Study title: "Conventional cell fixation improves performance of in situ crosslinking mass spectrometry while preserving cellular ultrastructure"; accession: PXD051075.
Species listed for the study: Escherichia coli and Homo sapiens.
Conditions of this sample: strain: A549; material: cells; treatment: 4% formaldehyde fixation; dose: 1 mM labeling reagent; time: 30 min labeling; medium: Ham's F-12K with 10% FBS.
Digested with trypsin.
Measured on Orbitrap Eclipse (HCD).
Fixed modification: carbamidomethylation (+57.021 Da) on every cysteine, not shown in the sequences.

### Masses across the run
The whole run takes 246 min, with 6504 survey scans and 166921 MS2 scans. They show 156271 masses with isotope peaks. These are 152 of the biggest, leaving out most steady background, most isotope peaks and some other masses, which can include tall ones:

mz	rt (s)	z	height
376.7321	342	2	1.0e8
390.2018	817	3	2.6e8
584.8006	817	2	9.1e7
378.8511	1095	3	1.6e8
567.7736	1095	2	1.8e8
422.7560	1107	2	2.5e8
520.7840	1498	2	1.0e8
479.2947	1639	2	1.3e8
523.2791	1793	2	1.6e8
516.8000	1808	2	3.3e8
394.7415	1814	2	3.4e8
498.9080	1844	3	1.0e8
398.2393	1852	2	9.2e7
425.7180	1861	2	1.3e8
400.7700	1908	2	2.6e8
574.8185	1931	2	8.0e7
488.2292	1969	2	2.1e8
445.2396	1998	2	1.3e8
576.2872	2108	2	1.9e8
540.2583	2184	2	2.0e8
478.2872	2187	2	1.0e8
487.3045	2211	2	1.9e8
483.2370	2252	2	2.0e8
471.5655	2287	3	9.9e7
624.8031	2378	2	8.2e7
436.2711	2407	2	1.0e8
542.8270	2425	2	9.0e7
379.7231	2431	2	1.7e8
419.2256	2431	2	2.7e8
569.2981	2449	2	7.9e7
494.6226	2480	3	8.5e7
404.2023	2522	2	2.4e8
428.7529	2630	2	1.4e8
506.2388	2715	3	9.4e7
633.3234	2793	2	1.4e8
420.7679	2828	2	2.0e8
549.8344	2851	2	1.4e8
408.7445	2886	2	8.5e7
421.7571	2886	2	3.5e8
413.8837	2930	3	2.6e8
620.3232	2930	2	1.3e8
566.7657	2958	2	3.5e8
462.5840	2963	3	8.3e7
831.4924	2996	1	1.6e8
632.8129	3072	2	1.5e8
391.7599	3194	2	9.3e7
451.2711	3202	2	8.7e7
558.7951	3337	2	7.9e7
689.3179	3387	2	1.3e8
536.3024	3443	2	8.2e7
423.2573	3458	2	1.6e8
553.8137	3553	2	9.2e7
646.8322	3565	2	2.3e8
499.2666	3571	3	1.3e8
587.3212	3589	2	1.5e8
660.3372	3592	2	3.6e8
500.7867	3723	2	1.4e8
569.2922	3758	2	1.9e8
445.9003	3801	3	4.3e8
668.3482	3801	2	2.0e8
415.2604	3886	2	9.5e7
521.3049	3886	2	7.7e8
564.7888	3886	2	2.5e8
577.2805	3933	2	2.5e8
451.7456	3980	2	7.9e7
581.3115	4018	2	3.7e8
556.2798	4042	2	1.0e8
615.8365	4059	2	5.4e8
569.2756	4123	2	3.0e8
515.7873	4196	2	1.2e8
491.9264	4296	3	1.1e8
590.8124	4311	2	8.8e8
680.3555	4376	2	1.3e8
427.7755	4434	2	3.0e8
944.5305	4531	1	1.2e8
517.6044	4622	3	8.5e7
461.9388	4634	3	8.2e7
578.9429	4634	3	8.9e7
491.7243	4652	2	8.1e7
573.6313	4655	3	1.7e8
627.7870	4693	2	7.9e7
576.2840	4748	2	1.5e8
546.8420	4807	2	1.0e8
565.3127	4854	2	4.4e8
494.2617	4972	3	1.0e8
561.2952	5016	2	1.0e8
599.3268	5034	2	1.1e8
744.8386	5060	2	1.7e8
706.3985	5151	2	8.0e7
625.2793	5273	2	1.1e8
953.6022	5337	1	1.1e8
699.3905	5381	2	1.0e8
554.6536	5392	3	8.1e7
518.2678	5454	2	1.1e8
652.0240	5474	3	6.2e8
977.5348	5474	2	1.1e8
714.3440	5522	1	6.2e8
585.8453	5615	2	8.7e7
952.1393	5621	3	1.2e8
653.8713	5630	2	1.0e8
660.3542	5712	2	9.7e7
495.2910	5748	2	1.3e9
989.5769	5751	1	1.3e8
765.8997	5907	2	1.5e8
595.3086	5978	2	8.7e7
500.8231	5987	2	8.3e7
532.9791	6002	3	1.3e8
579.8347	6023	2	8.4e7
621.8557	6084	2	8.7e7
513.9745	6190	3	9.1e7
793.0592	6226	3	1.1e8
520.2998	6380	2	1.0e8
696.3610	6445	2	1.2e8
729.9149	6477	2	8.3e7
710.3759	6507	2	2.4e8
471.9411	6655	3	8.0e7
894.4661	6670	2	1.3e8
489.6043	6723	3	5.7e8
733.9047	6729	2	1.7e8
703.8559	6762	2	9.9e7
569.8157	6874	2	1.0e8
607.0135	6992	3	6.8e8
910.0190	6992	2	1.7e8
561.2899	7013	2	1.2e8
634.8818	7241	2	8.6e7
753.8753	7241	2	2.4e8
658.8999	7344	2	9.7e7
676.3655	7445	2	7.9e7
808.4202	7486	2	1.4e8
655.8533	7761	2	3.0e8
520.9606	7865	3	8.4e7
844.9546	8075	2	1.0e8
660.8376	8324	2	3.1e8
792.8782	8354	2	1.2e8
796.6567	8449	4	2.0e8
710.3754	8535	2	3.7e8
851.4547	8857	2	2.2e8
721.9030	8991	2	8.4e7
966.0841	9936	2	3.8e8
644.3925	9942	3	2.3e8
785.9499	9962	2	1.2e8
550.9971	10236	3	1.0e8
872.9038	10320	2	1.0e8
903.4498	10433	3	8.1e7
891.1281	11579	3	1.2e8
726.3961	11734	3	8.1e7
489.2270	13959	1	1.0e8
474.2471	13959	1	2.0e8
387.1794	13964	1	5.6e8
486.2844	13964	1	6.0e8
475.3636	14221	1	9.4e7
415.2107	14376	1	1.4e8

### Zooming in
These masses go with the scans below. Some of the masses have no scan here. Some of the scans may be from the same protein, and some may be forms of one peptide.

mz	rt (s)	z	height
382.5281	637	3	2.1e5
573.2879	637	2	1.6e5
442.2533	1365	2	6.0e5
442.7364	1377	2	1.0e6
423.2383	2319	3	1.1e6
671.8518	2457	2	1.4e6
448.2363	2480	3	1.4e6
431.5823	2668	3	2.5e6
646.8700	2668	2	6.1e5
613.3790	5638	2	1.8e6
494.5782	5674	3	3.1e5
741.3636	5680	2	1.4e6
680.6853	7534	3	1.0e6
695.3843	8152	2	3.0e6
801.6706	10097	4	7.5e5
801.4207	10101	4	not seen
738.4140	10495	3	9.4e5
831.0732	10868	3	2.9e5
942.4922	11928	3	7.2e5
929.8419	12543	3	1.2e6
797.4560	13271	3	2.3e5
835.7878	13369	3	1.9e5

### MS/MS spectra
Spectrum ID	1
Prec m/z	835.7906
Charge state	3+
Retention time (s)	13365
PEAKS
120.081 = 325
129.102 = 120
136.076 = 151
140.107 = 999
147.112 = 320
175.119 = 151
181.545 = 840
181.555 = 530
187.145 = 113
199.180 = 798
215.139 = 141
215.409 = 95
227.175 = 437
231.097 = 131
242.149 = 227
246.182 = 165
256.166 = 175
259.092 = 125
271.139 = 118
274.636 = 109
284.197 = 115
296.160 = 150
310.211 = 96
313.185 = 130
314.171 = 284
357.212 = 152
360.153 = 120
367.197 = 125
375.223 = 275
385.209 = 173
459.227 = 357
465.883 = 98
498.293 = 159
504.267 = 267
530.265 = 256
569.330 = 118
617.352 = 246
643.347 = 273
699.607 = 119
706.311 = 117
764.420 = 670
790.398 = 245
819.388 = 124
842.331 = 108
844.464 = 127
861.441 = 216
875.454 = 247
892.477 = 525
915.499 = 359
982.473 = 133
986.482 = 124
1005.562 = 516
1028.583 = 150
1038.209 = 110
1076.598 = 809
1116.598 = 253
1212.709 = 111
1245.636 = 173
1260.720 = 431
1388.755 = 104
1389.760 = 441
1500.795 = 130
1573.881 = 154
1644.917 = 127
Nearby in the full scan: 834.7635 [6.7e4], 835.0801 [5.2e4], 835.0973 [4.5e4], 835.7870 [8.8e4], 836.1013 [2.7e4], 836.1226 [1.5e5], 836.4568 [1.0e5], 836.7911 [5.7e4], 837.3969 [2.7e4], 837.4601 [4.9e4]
Top candidate: IITEGFEAAK(+56.03)EK(+56.03)ALQFLEEVK
Confidence: 90%
From: T-complex protein 1 subunit zeta (CCT6A, P40227)
Fragment ions: 147.11 -> y1 +K, 246.18 -> y2 +V, 375.22 -> y3 +E, 504.27 -> y4 +E, 617.35 -> y5 +L, 764.42 -> y6 +F, 892.48 -> y7 +Q, 1005.56 -> y8 +L, 1076.60 -> y9 +A, 1260.72 -> y10 +K(+56.03), 1389.76 -> y11 +E, 1573.88 -> y12 +K(+56.03), 1644.92 -> y13 +A, 227.18 -> b2 +II, 790.40 -> b7, 861.44 -> b8 +A, 1116.60 -> b10 +AK(+56.03), 1245.64 -> b11 +E, 1500.80 -> b13 +K(+56.03)A, 129.10 -> y1-H2O, 357.21 -> y3-H2O, 875.45 -> y7-NH3, 310.21 -> b3-H2O, 643.35 -> b6-H2O, 199.18 -> a2, 187.15 -> internal IT-CO, 215.14 -> internal IT, 231.10 -> internal TE, 242.15 -> internal LQ, 256.17 -> internal AK(+56.03), 259.09 -> internal EE, 296.16 -> internal K(+56.03)E-H2O, 313.19 -> internal ALQ, 314.17 -> internal K(+56.03)E, 367.20 -> internal AK(+56.03)E-H2O, 385.21 -> internal AK(+56.03)E, 498.29 -> internal K(+56.03)EK(+56.03), 569.33 -> internal AK(+56.03)EK(+56.03), 120.08 -> immonium F

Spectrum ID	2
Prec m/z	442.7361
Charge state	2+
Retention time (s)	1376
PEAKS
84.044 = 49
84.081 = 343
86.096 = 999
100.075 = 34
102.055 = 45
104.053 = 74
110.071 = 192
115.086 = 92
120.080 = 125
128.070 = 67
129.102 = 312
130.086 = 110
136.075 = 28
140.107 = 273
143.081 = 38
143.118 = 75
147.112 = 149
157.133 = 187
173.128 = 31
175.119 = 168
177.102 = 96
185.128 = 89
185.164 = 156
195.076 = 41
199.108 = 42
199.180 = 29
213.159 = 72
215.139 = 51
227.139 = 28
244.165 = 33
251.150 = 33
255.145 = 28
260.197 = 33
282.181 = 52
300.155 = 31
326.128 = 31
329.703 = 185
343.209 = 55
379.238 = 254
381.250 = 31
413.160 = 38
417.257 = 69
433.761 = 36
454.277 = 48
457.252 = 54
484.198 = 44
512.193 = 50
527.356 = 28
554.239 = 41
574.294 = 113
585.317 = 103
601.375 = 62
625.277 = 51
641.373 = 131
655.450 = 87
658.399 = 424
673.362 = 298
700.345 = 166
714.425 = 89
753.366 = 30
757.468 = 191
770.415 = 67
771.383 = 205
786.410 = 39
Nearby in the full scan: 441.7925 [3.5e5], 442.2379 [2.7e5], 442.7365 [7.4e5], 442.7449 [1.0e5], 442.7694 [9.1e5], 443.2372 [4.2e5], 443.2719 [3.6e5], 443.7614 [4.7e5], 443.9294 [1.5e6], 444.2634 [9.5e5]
Top candidate: IADMGHLK
Confidence: 99%
From: Proliferating cell nuclear antigen (PCNA, P12004)
Fragment ions: 147.11 -> y1 +K, 260.20 -> y2 +L, 454.28 -> y4 +GH, 585.32 -> y5 +M, 700.35 -> y6 +D, 771.38 -> y7 +A, 185.13 -> b2 +IA, 300.16 -> b3 +D, 625.28 -> b6 +MGH, 129.10 -> y1-H2O, 130.09 -> y1-NH3, 753.37 -> y7-H2O, 157.13 -> a2, 326.13 -> internal MGH, 84.08 -> immonium K-NH3, 86.10 -> immonium L/I, 104.05 -> immonium M, 110.07 -> immonium H

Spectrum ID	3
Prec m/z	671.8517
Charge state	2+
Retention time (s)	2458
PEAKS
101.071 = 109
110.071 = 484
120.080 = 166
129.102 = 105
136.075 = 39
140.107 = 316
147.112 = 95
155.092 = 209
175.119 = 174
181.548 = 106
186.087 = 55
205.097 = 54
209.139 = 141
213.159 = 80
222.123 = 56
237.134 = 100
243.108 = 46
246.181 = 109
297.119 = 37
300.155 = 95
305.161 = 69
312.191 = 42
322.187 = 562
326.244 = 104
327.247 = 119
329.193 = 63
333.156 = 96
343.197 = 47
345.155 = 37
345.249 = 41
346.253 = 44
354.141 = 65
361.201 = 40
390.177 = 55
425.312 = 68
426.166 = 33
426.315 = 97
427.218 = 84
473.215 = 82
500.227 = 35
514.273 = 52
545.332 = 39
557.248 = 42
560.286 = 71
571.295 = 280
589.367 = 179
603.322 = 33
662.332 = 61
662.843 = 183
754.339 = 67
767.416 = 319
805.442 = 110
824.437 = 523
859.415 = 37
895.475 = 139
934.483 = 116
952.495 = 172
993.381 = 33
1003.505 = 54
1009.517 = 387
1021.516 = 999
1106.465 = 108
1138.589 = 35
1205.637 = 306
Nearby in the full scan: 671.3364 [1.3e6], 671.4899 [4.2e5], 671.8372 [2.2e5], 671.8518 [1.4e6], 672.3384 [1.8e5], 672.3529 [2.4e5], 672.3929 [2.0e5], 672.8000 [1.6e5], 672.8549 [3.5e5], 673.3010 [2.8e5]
Top candidate: HK(+56.03)SETDTSLIR
Confidence: 90%
From: T-complex protein 1 subunit zeta (CCT6A, P40227)
Fragment ions: 175.12 -> y1 +R, 589.37 -> y5, 805.44 -> y7 +TD, 934.48 -> y8 +E, 1021.52 -> y9 +S, 1205.64 -> y10 +K(+56.03), 603.32 -> y10 2+, 322.19 -> b2 +HK(+56.03), 754.34 -> b6, 1003.51 -> y9-H2O, 305.16 -> b2-NH3, 662.84 -> precursor-H2O 2+, 110.07 -> immonium H

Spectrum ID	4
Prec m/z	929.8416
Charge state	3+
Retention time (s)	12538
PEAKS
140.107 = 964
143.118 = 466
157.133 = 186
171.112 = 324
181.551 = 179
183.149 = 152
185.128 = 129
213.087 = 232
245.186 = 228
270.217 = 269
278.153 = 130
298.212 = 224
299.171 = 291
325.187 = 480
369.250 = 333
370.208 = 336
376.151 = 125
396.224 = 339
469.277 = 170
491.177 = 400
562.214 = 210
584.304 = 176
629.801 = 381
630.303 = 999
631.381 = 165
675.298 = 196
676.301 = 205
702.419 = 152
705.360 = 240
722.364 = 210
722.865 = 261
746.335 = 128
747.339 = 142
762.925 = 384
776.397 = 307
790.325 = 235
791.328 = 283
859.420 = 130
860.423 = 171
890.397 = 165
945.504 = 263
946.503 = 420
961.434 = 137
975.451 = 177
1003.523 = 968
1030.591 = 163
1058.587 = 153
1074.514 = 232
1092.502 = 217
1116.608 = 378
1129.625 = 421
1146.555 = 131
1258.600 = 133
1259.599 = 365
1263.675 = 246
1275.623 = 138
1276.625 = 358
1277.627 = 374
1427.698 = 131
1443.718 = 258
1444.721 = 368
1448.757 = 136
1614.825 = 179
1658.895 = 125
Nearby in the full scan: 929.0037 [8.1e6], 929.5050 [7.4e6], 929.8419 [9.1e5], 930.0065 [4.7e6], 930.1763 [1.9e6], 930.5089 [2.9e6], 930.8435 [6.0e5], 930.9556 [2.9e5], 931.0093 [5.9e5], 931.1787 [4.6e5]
Top candidate: K(+56.03)LAYVAAGDLAPINAFIGGLAAQEVMK
Confidence: 65%
Lower-ranked matches: (+56.03)-KLAYVAAGDLAPINAFIGGLAAQEVMK (25%)
From: Ubiquitin-like modifier-activating enzyme 1 (UBA1, P22314)
Fragment ions, assuming the first: 278.15 -> y2 +MK, 705.36 -> y6, 776.40 -> y7 +A, 946.50 -> y9 +GL, 1003.52 -> y10 +G, 1116.61 -> y11 +I, 1263.68 -> y12 +F, 1448.76 -> y14 +NA, 1658.90 -> y16 +PI, 298.21 -> b2 +K(+56.03)L, 369.25 -> b3 +A, 185.13 -> b3 2+, 631.38 -> b5 +YV, 702.42 -> b6 +A, 945.50 -> b9 +AGD, 1058.59 -> b10 +L, 1129.63 -> b11 +A, 762.93 -> b15 2+, 157.13 -> a1, 270.22 -> a2, 1030.59 -> a10, 299.17 -> internal INA, 325.19 -> internal PIN, 396.22 -> internal APIN

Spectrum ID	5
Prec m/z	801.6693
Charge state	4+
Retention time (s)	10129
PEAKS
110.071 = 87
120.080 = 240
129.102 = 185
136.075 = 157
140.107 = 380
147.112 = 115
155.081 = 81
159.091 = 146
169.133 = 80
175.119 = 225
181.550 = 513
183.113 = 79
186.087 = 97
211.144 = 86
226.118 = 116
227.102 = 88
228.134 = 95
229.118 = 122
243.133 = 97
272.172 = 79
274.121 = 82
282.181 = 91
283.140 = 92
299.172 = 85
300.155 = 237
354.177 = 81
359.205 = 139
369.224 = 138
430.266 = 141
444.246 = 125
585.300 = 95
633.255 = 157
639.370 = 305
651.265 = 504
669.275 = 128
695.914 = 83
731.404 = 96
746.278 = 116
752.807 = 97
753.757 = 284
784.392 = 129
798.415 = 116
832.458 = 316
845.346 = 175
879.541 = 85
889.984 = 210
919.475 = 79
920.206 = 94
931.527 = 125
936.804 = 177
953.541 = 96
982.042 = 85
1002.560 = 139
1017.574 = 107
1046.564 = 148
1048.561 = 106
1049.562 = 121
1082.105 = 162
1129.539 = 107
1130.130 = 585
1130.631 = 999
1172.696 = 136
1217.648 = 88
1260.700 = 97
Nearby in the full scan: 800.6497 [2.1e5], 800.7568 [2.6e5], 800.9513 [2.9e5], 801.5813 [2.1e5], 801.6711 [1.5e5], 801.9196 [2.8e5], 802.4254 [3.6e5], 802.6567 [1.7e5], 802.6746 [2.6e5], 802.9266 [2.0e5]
Top candidate: NAIDDGCVVPGAGAVEVAMAEALIKHK(+56.03)PSVK picked at isotope +1
Confidence: 20%
Lower-ranked matches: NAIDDGCVVPGAGAVEVAMAEALIK(+56.03)HKPSVK picked at isotope +1 (20%)
From: T-complex protein 1 subunit zeta (CCT6A, P40227), if the peptide is right
Fragment ions, assuming the first: 147.11 -> y1 +K, 430.27 -> y4 +PSV, 879.54 -> y7 +KHK(+56.03), 953.54 -> y17 2+, 1017.57 -> y19 2+ +GA, 1130.13 -> y22 2+ +PGA, 753.76 -> y22 3+, 186.09 -> b2 +NA, 299.17 -> b3 +I, 746.28 -> b7, 845.35 -> b8 +V, 129.10 -> y1-H2O, 110.07 -> immonium H, 1130.63 -> y22 2+ M+1

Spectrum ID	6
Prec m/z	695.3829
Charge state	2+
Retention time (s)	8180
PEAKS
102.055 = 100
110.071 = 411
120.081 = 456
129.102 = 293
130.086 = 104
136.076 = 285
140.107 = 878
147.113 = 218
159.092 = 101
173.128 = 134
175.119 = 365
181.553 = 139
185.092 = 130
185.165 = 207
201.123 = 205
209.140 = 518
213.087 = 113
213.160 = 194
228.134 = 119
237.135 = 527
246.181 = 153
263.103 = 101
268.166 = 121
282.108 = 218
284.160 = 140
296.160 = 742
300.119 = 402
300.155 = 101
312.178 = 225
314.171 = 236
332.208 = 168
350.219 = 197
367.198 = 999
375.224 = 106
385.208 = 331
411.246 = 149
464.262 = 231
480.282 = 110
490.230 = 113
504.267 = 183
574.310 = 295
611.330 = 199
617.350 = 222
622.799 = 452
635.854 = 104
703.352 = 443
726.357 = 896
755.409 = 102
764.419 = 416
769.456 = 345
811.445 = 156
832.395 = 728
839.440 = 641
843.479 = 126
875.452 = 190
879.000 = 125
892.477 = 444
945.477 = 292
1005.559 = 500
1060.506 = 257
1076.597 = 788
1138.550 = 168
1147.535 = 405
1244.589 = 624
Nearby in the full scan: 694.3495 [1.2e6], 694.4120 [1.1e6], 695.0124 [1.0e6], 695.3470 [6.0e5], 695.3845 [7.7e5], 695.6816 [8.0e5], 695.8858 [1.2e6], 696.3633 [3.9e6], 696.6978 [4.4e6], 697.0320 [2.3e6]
Compared with scan 1, this peptide measures about 1115.60 Da lighter. The peaks in common include that scan's y2, y3, y4, y5, y6, y7, y8 and y9.
Top candidate: EK(+56.03)ALQFLEEVK
Confidence: 90%
From: T-complex protein 1 subunit zeta (CCT6A, P40227)
Fragment ions: 147.11 -> y1 +K, 246.18 -> y2 +V, 375.22 -> y3 +E, 504.27 -> y4 +E, 617.35 -> y5 +L, 764.42 -> y6 +F, 892.48 -> y7 +Q, 1005.56 -> y8 +L, 1076.60 -> y9 +A, 314.17 -> b2 +EK(+56.03), 385.21 -> b3 +A, 129.10 -> y1-H2O, 130.09 -> y1-NH3, 875.45 -> y7-NH3, 296.16 -> b2-H2O, 367.20 -> b3-H2O, 480.28 -> b4-H2O, 755.41 -> b6-H2O, 102.06 -> a1, 120.08 -> immonium F

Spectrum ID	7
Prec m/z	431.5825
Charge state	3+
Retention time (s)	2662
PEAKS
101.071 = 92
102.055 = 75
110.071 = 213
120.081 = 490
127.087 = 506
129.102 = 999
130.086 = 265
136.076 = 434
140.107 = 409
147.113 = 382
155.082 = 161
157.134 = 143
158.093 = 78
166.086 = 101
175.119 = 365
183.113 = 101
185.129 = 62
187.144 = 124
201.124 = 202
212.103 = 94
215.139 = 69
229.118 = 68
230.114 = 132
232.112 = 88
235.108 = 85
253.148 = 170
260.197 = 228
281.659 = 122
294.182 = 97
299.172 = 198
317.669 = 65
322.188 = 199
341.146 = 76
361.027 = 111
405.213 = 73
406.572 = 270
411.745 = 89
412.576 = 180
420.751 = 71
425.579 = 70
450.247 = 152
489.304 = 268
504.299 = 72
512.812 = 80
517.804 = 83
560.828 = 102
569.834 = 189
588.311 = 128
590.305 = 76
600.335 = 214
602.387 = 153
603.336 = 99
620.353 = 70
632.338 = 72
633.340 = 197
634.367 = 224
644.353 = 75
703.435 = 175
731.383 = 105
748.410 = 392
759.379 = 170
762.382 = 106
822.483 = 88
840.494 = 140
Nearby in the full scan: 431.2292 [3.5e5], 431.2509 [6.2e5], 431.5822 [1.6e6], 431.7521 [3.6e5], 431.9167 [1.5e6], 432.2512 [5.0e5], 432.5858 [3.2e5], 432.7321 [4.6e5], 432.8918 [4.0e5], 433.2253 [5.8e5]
Top candidate: GPNK(+56.03)HTLTQIK
Confidence: 90%
From: T-complex protein 1 subunit zeta (CCT6A, P40227)
Fragment ions: 147.11 -> y1 +K, 260.20 -> y2 +I, 489.30 -> y4 +TQ, 602.39 -> y5 +L, 703.44 -> y6 +T, 840.49 -> y7 +H, 420.75 -> y7 2+, 512.81 -> y8 2+ +K(+56.03), 569.83 -> y9 2+ +N, 412.58 -> y10 3+ +P, 155.08 -> b2 +GP, 590.31 -> b5 +NK(+56.03)H, 129.10 -> y1-H2O, 130.09 -> y1-NH3, 822.48 -> y7-H2O, 411.75 -> y7-H2O 2+, 504.30 -> y8-NH3 2+, 560.83 -> y9-H2O 2+, 127.09 -> a2, 425.58 -> precursor-H2O 3+, 101.07 -> immonium Q, 110.07 -> immonium H

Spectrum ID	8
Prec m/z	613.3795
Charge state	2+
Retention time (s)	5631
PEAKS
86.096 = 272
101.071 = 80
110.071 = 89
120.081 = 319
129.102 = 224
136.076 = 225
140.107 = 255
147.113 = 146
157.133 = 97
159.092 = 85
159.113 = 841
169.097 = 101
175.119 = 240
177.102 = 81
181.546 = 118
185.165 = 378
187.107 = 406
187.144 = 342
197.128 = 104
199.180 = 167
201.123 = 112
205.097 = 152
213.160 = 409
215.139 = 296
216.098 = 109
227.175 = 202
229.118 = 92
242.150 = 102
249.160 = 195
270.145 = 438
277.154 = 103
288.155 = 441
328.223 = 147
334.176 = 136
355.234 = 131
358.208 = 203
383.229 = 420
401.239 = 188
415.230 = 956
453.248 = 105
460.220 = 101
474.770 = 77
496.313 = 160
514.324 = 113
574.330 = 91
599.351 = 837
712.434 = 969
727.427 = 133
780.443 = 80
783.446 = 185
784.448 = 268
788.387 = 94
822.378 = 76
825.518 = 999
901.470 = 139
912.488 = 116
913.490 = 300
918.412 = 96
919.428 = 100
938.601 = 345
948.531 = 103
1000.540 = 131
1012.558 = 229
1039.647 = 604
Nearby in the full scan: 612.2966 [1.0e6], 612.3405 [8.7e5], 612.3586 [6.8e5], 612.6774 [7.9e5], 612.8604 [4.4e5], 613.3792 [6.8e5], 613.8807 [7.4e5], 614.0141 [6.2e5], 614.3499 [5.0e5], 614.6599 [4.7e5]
Top candidate: SVTLLIK(+56.03)GPNK
Confidence: 90%
From: T-complex protein 1 subunit zeta (CCT6A, P40227)
Fragment ions: 147.11 -> y1 +K, 358.21 -> y3 +PN, 415.23 -> y4 +G, 599.35 -> y5 +K(+56.03), 712.43 -> y6 +I, 825.52 -> y7 +L, 938.60 -> y8 +L, 1039.65 -> y9 +T, 187.11 -> b2 +SV, 288.16 -> b3 +T, 401.24 -> b4 +L, 514.32 -> b5 +L, 129.10 -> y1-H2O, 169.10 -> b2-H2O, 270.15 -> b3-H2O, 383.23 -> b4-H2O, 496.31 -> b5-H2O, 159.11 -> a2, 187.14 -> internal TL-CO, 197.13 -> internal TL-H2O, 199.18 -> internal LL-CO, 201.12 -> internal VT, 215.14 -> internal TL, 227.18 -> internal LL, 242.15 -> internal K(+56.03)G, 328.22 -> internal TLL, 355.23 -> internal IK(+56.03)G, 453.25 -> internal K(+56.03)GPN, 86.10 -> immonium L/I

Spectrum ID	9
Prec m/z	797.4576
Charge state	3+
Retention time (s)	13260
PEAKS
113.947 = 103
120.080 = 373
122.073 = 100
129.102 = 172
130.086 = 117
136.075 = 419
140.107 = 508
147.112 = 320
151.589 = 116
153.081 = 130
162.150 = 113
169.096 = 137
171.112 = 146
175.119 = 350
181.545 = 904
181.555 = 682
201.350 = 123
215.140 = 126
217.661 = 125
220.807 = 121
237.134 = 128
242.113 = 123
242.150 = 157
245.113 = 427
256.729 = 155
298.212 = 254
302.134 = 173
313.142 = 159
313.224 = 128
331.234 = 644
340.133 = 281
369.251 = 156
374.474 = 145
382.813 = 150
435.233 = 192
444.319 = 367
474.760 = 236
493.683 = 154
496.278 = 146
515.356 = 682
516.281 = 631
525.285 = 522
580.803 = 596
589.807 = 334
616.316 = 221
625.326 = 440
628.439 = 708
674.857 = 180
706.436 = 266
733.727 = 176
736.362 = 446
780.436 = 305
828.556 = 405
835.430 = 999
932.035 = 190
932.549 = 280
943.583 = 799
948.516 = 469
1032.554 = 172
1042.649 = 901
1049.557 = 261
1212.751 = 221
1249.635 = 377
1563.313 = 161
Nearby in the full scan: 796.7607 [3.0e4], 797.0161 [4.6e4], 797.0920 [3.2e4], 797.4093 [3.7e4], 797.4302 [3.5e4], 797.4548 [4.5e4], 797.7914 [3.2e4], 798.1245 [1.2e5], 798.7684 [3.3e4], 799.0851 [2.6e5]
Top candidate: VHAELADVLTEAVVDSILAIK(+56.03)K
Confidence: 90%
From: T-complex protein 1 subunit zeta (CCT6A, P40227)
Fragment ions: 147.11 -> y1 +K, 331.23 -> y2 +K(+56.03), 444.32 -> y3 +I, 515.36 -> y4 +A, 628.44 -> y5 +L, 828.56 -> y7 +SI, 943.58 -> y8 +D, 1042.65 -> y9 +V, 1212.75 -> y11 +AV, 237.13 -> b2 +VH, 736.36 -> b7, 835.43 -> b8 +V, 948.52 -> b9 +L, 474.76 -> b9 2+, 1049.56 -> b10 +T, 525.29 -> b10 2+, 589.81 -> b11 2+ +E, 1249.64 -> b12 +A, 625.33 -> b12 2+, 674.86 -> b13 2+ +V, 129.10 -> y1-H2O, 130.09 -> y1-NH3, 313.22 -> y2-H2O, 516.28 -> b10-H2O 2+, 580.80 -> b11-H2O 2+, 616.32 -> b12-H2O 2+, 171.11 -> internal AV, 215.14 -> internal LT, 298.21 -> internal IK(+56.03), 302.13 -> internal TEA, 369.25 -> internal AIK(+56.03)

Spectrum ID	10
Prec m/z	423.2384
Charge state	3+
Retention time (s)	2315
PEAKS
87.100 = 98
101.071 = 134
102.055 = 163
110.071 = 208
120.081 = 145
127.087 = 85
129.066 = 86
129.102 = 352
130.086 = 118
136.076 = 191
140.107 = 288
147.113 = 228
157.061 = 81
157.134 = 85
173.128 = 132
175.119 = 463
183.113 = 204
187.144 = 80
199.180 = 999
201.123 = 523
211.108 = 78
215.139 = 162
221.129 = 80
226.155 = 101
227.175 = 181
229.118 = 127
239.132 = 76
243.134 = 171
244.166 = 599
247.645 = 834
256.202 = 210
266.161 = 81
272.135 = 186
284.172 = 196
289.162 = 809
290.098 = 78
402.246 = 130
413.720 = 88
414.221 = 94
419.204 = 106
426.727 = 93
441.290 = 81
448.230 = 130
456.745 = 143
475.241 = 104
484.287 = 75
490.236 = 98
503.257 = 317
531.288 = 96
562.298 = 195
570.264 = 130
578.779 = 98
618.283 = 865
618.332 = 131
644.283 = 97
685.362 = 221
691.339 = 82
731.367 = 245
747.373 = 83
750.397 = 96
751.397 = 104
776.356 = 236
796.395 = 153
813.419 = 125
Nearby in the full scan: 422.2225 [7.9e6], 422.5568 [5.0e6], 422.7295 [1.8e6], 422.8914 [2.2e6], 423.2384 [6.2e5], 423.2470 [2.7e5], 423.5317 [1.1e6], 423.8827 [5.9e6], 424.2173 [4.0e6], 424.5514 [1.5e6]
Top candidate: LIEVQSNSLHK
Confidence: 99%
From: Endoplasmic reticulum metallopeptidase 1 (ERMP1, Q7Z2K6)
Fragment ions: 147.11 -> y1 +K, 284.17 -> y2 +H, 484.29 -> y4 +SL, 685.36 -> y6 +SN, 813.42 -> y7 +Q, 456.75 -> y8 2+ +V, 227.18 -> b2 +LI, 129.10 -> y1-H2O, 130.09 -> y1-NH3, 266.16 -> y2-H2O, 796.40 -> y7-NH3, 448.23 -> y8-NH3 2+, 199.18 -> a2, 101.07 -> immonium Q, 102.06 -> immonium E, 110.07 -> immonium H

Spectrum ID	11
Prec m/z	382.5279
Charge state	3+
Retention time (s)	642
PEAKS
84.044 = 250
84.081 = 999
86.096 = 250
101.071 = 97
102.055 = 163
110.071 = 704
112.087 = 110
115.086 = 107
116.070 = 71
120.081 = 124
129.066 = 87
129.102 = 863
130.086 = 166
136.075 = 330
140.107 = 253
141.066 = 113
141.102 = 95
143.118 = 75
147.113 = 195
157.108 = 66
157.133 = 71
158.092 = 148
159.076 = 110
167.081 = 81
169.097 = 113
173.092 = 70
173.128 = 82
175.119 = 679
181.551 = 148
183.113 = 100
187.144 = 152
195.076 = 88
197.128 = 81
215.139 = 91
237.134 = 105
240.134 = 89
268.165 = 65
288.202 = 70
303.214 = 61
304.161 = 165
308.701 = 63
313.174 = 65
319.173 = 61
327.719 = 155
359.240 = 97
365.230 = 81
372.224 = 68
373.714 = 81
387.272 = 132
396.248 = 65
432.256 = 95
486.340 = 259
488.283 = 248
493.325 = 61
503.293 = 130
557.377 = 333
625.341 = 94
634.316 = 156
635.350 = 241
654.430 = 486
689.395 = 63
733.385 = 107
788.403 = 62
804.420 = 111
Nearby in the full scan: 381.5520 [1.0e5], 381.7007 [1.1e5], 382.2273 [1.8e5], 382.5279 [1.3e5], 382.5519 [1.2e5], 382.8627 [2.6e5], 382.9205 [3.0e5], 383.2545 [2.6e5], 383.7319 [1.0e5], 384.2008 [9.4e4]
Top candidate: TQQYHK(+56.03)ER
Confidence: 90%
From: Paraspeckle component 1 (PSPC1, Q8WXF1)
Fragment ions: 175.12 -> y1 +R, 304.16 -> y2 +E, 488.28 -> y3 +K(+56.03), 625.34 -> y4 +H, 313.17 -> y4 2+, 788.40 -> y5 +Y, 157.11 -> y1-H2O, 158.09 -> y1-NH3, 84.04 -> immonium E-H2O, 101.07 -> immonium Q, 102.06 -> immonium E, 110.07 -> immonium H, 112.09 -> immonium R-NH3, 136.08 -> immonium Y

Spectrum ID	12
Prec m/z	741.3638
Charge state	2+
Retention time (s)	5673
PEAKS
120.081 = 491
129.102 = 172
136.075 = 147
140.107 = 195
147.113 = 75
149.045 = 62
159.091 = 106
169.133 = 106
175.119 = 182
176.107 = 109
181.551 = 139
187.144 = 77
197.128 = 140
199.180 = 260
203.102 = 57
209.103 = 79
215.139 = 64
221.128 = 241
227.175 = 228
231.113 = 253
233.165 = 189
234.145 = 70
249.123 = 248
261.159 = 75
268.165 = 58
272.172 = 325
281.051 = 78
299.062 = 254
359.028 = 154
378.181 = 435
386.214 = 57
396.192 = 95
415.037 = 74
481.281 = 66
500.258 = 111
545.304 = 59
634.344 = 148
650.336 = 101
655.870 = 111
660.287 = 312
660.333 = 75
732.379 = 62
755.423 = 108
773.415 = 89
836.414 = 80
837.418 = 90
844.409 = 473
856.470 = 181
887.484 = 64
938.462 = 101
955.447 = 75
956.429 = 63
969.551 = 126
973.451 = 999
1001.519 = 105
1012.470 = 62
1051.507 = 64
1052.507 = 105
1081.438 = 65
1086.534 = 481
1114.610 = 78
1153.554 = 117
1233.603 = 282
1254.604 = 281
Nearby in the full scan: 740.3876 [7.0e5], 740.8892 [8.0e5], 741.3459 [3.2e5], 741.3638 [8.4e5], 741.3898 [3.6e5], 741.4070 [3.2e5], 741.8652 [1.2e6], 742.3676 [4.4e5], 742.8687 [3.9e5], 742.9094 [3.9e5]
Top candidate: FTFIEK(+56.03)CNNPR
Confidence: 90%
From: T-complex protein 1 subunit zeta (CCT6A, P40227)
Fragment ions: 175.12 -> y1 +R, 272.17 -> y2 +P, 386.21 -> y3 +N, 500.26 -> y4 +N, 660.29 -> y5 +C, 844.41 -> y6 +K(+56.03), 973.45 -> y7 +E, 1086.53 -> y8 +I, 1233.60 -> y9 +F, 249.12 -> b2 +FT, 396.19 -> b3 +F, 955.45 -> y7-H2O, 956.43 -> y7-NH3, 231.11 -> b2-H2O, 378.18 -> b3-H2O, 221.13 -> a2, 233.17 -> internal FI-CO, 261.16 -> internal FI, 120.08 -> immonium F

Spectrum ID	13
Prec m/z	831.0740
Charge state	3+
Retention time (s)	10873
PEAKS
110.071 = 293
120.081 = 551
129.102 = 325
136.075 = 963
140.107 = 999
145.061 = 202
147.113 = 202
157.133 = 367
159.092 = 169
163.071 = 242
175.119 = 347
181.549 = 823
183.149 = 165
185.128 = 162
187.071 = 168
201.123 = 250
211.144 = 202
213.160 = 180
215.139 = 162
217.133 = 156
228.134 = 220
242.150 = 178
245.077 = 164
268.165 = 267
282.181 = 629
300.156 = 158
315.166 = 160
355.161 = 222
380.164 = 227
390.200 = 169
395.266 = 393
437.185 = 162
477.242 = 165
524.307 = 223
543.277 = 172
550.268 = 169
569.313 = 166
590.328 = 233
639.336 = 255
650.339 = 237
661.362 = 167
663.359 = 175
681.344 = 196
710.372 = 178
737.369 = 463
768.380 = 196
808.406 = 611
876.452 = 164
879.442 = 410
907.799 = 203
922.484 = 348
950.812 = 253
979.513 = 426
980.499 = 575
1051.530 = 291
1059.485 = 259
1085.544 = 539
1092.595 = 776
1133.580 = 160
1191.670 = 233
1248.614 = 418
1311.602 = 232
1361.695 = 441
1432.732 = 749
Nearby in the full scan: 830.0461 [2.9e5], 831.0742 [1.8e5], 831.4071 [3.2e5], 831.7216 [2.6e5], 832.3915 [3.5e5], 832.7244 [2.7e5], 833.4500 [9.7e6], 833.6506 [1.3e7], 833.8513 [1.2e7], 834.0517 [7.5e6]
Top candidate: IADMGHLK(+56.03)YYLAPK(+56.03)IEDEEGS
Confidence: 40%
From: Proliferating cell nuclear antigen (PCNA, P12004), if the peptide is right
Fragment ions: 163.07 -> y2 +GS, 1059.49 -> y9, 185.13 -> b2 +IA, 300.16 -> b3 +D, 922.48 -> b8, 1085.54 -> b9 +Y, 543.28 -> b9 2+, 1248.61 -> b10 +Y, 1361.70 -> b11 +L, 681.34 -> b11 2+, 1432.73 -> b12 +A, 145.06 -> y2-H2O, 157.13 -> a2, 282.18 -> internal LAP, 395.27 -> internal PK(+56.03)I, 524.31 -> internal PK(+56.03)IE, 639.34 -> internal PK(+56.03)IED, 768.38 -> internal PK(+56.03)IEDE, 110.07 -> immonium H, 136.08 -> immonium Y

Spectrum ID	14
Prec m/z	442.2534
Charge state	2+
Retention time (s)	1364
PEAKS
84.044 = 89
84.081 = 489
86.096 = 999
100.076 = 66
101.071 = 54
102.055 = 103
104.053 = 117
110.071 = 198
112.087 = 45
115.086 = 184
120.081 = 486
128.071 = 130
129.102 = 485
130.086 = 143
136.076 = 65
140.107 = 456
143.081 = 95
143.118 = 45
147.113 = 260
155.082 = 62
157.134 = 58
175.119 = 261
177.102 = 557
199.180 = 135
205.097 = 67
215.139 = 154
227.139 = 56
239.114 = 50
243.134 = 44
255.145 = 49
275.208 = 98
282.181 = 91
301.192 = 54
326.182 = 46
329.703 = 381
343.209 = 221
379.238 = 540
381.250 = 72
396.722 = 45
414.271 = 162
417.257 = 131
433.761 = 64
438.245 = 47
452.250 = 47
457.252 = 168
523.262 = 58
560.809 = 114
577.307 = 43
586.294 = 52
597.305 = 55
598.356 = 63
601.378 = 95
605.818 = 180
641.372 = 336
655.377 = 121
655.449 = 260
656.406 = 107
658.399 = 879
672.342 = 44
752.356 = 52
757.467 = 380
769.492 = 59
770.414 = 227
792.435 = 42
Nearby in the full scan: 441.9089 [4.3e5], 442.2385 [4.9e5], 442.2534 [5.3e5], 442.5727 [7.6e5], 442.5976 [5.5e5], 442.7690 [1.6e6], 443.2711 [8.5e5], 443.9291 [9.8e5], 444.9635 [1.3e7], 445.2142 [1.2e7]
Top candidate: IEK(+56.03)NPAR
Confidence: 75%
From: Paraspeckle component 1 (PSPC1, Q8WXF1), if the peptide is right
Fragment ions: 175.12 -> y1 +R, 343.21 -> y3 +PA, 457.25 -> y4 +N, 641.37 -> y5 +K(+56.03), 770.41 -> y6 +E, 243.13 -> b2 +IE, 326.18 -> y3-NH3, 215.14 -> a2, 84.04 -> immonium E-H2O, 86.10 -> immonium L/I, 102.06 -> immonium E, 112.09 -> immonium R-NH3

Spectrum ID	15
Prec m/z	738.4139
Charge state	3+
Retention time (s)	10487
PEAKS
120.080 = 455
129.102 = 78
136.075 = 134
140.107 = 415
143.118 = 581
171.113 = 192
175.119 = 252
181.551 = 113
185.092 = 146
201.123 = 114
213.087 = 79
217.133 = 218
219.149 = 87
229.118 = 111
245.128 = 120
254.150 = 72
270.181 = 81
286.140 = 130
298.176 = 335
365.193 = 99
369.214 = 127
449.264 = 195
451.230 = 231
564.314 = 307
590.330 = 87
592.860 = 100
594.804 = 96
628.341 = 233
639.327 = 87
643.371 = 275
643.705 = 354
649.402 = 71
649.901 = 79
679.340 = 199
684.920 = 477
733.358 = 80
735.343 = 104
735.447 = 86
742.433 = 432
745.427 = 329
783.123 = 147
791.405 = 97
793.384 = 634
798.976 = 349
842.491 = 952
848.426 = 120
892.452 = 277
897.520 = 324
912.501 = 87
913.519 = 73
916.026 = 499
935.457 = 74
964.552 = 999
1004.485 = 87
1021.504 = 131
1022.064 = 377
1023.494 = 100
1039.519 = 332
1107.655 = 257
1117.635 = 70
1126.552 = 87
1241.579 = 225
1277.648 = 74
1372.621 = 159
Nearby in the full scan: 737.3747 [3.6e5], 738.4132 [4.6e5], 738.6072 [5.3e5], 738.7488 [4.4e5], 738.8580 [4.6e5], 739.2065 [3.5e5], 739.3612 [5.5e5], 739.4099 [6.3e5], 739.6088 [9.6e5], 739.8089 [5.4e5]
Top candidate: GIDPFSLDALSK(+56.03)EGIVALRR
Confidence: 75%
From: T-complex protein 1 subunit zeta (CCT6A, P40227), if the peptide is right
Fragment ions: 175.12 -> y1 +R, 592.86 -> y10 2+, 649.40 -> y11 2+ +L, 684.92 -> y12 2+ +A, 742.43 -> y13 2+ +D, 798.98 -> y14 2+ +L, 842.49 -> y15 2+ +S, 916.03 -> y16 2+ +F, 964.55 -> y17 2+ +P, 643.37 -> y17 3+, 1022.06 -> y18 2+ +D, 171.11 -> b2 +GI, 286.14 -> b3 +D, 791.41 -> b15-H2O 2+, 143.12 -> a2, 185.09 -> internal DP-CO, 201.12 -> internal SL, 213.09 -> internal DP, 217.13 -> internal PF-CO, 229.12 -> internal ID, 245.13 -> internal PF, 270.18 -> internal GIV, 120.08 -> immonium F, 643.71 -> y17 3+ M+1, 649.90 -> y11 2+ M+1

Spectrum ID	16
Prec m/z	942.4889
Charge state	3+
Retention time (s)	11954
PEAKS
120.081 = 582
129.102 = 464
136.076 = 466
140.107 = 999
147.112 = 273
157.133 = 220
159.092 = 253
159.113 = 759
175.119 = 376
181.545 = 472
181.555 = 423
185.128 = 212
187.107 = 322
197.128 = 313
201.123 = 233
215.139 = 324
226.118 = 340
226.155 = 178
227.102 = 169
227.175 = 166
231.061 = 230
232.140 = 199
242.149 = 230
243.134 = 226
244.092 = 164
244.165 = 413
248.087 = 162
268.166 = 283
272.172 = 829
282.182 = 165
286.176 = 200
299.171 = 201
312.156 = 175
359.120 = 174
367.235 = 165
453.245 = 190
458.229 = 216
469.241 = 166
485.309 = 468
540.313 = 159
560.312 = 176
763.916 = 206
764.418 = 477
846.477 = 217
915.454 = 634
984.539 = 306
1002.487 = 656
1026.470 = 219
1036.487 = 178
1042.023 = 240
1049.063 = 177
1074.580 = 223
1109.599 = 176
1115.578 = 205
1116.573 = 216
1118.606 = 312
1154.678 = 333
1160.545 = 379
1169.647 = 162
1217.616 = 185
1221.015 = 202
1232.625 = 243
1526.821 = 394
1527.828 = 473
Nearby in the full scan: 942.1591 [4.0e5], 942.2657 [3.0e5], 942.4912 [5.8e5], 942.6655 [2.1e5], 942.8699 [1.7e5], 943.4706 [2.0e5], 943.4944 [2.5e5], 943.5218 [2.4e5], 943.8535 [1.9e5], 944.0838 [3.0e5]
Top candidate: AVK(+56.03)NAIDDGCVVPGAGAVEVAMAEALIK picked at isotope +1
Confidence: 40%
From: T-complex protein 1 subunit zeta (CCT6A, P40227), if the peptide is right
Fragment ions: 147.11 -> y1 +K, 846.48 -> y8, 1074.58 -> y10 +EV, 1526.82 -> y16, 763.92 -> y16 2+, 540.31 -> b5, 129.10 -> y1-H2O, 764.42 -> y16 2+ M+1, 1527.83 -> y16 M+1

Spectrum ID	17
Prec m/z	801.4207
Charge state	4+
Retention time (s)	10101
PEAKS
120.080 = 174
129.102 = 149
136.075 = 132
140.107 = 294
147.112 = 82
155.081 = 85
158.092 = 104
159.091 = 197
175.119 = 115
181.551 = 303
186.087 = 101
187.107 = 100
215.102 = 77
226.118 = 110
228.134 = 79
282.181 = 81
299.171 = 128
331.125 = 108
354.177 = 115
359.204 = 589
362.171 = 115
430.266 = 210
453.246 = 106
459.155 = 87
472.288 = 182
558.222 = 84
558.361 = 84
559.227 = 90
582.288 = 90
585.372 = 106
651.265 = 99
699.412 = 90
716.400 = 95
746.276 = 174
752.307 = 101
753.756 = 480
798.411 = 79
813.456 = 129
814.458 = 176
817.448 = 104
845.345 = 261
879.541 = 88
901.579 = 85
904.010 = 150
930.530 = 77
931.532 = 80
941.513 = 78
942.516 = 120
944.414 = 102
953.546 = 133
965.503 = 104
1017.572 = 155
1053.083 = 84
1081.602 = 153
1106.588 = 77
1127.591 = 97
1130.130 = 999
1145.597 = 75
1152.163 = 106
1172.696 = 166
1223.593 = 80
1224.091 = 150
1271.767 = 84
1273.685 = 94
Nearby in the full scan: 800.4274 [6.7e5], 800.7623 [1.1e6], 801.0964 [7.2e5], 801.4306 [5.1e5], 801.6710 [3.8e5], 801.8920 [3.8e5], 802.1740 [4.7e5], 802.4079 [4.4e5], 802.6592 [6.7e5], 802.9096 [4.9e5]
Top candidate: NAIDDGCVVPGAGAVEVAMAEALIK(+56.03)HKPSVK
Confidence: 35%
From: T-complex protein 1 subunit zeta (CCT6A, P40227), if the peptide is right
Fragment ions: 147.11 -> y1 +K, 430.27 -> y4 +PSV, 558.36 -> y5 +K, 879.54 -> y7 +K(+56.03)H, 904.01 -> y16 2+, 953.55 -> y17 2+ +V, 1017.57 -> y19 2+ +GA, 1053.08 -> y20 2+ +A, 1081.60 -> y21 2+ +G, 1130.13 -> y22 2+ +P, 753.76 -> y22 3+, 186.09 -> b2 +NA, 299.17 -> b3 +I, 746.28 -> b7, 845.35 -> b8 +V, 944.41 -> b9 +V, 129.10 -> y1-H2O, 158.09 -> a2, 226.12 -> internal PGA, 228.13 -> internal GAV, 354.18 -> internal PGAGA, 453.25 -> internal PGAGAV

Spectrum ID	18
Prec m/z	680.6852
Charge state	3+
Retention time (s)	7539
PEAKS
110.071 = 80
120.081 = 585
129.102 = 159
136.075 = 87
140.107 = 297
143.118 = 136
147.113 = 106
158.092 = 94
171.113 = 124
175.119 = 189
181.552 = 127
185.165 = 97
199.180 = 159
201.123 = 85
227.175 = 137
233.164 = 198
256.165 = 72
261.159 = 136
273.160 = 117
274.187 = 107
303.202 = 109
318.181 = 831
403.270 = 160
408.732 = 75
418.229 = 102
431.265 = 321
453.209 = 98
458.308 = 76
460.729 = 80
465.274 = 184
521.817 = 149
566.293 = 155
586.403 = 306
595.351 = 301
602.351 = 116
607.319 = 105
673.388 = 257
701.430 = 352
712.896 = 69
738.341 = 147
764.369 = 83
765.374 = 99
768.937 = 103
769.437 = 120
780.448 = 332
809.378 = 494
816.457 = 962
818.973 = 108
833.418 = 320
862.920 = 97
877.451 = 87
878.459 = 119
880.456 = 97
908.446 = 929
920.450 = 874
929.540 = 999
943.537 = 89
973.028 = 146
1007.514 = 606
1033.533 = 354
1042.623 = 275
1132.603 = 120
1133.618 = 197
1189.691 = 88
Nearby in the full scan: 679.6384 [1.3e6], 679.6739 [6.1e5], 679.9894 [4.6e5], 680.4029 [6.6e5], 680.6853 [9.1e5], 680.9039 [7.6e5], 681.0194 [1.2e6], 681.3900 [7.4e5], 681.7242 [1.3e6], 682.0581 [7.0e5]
Top candidate: DLSHIGDAVVISCAK(+56.03)DGVK
Confidence: 90%
From: Proliferating cell nuclear antigen (PCNA, P12004)
Fragment ions: 147.11 -> y1 +K, 303.20 -> y3 +GV, 418.23 -> y4 +D, 602.35 -> y5 +K(+56.03), 673.39 -> y6 +A, 833.42 -> y7 +C, 920.45 -> y8 +S, 460.73 -> y8 2+, 1033.53 -> y9 +I, 1132.60 -> y10 +V, 453.21 -> b4, 566.29 -> b5 +I, 738.34 -> b7 +GD, 809.38 -> b8 +A, 908.45 -> b9 +V, 1007.51 -> b10 +V, 129.10 -> y1-H2O, 201.12 -> a2, 880.46 -> a9, 110.07 -> immonium H

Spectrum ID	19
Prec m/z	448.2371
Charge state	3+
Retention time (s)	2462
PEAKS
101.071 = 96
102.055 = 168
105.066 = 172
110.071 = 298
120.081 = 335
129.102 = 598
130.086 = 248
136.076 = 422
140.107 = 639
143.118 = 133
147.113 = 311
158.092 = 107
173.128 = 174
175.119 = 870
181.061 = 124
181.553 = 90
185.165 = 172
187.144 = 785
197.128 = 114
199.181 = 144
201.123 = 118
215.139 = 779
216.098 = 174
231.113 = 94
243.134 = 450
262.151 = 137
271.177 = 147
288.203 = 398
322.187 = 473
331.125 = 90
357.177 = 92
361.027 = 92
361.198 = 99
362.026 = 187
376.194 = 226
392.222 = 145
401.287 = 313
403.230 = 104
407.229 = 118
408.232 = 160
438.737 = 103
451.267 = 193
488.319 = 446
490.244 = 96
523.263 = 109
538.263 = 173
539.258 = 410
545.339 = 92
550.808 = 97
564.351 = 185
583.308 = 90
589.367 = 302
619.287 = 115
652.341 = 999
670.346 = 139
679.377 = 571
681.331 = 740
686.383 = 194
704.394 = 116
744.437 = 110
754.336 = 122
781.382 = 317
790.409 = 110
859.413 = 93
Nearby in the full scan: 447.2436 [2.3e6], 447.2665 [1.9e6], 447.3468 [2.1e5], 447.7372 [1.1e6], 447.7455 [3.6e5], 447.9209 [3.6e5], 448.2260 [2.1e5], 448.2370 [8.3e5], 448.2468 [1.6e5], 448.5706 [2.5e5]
Same neutral mass as scan 3, in a different charge state and at about the same time. Recurring here: that scan's b2, b6, y1 and y5.
Top candidate: HK(+56.03)SETDTSLIR
Confidence: 90%
From: T-complex protein 1 subunit zeta (CCT6A, P40227)
Fragment ions: 175.12 -> y1 +R, 288.20 -> y2 +I, 401.29 -> y3 +L, 488.32 -> y4 +S, 589.37 -> y5 +T, 704.39 -> y6 +D, 322.19 -> b2 +HK(+56.03), 538.26 -> b4 +SE, 754.34 -> b6 +TD, 158.09 -> y1-NH3, 271.18 -> y2-NH3, 686.38 -> y6-H2O, 102.06 -> immonium E, 110.07 -> immonium H

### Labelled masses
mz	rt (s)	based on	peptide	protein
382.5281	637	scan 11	TQQYHK(+56.03)ER	PSPC1
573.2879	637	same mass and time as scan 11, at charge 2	TQQYHK(+56.03)ER	PSPC1
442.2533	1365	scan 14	IEK(+56.03)NPAR (uncertain)	PSPC1, if the peptide is right
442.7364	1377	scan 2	IADMGHLK	PCNA
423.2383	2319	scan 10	LIEVQSNSLHK	ERMP1
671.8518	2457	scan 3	HK(+56.03)SETDTSLIR	CCT6A
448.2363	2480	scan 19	HK(+56.03)SETDTSLIR	CCT6A
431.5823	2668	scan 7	GPNK(+56.03)HTLTQIK	CCT6A
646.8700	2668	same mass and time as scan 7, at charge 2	GPNK(+56.03)HTLTQIK	CCT6A
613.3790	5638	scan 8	SVTLLIK(+56.03)GPNK	CCT6A
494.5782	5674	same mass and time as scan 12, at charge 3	FTFIEK(+56.03)CNNPR	CCT6A
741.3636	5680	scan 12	FTFIEK(+56.03)CNNPR	CCT6A
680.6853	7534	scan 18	DLSHIGDAVVISCAK(+56.03)DGVK	PCNA
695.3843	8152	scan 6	EK(+56.03)ALQFLEEVK	CCT6A
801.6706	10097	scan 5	NAIDDGCVVPGAGAVEVAMAEALIKHK(+56.03)PSVK picked at isotope +1 (only a guess)	CCT6A, if the peptide is right
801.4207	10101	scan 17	NAIDDGCVVPGAGAVEVAMAEALIK(+56.03)HKPSVK (only a guess)	CCT6A, if the peptide is right
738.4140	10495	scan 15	GIDPFSLDALSK(+56.03)EGIVALRR (uncertain)	CCT6A, if the peptide is right
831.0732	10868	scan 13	IADMGHLK(+56.03)YYLAPK(+56.03)IEDEEGS (only a guess)	PCNA, if the peptide is right
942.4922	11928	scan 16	AVK(+56.03)NAIDDGCVVPGAGAVEVAMAEALIK picked at isotope +1 (only a guess)	CCT6A, if the peptide is right
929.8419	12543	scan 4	K(+56.03)LAYVAAGDLAPINAFIGGLAAQEVMK (site uncertain)	UBA1
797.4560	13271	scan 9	VHAELADVLTEAVVDSILAIK(+56.03)K	CCT6A
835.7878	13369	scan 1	IITEGFEAAK(+56.03)EK(+56.03)ALQFLEEVK	CCT6A

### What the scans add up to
- Scans 1, 3, 6, 7, 8, 9, 12 and 19: 7 peptides of T-complex protein 1 subunit zeta (CCT6A, P40227). These scans cover residues 118-138, 160-181, 198-208 and 360-388 of its 531 residues. Scans 5, 15, 16 and 17 may belong here too.
- Scans 2 and 18: 2 peptides of Proliferating cell nuclear antigen (PCNA, P12004). These scans cover residues 150-168 and 241-248 of its 261 residues. Scan 13 may belong here too.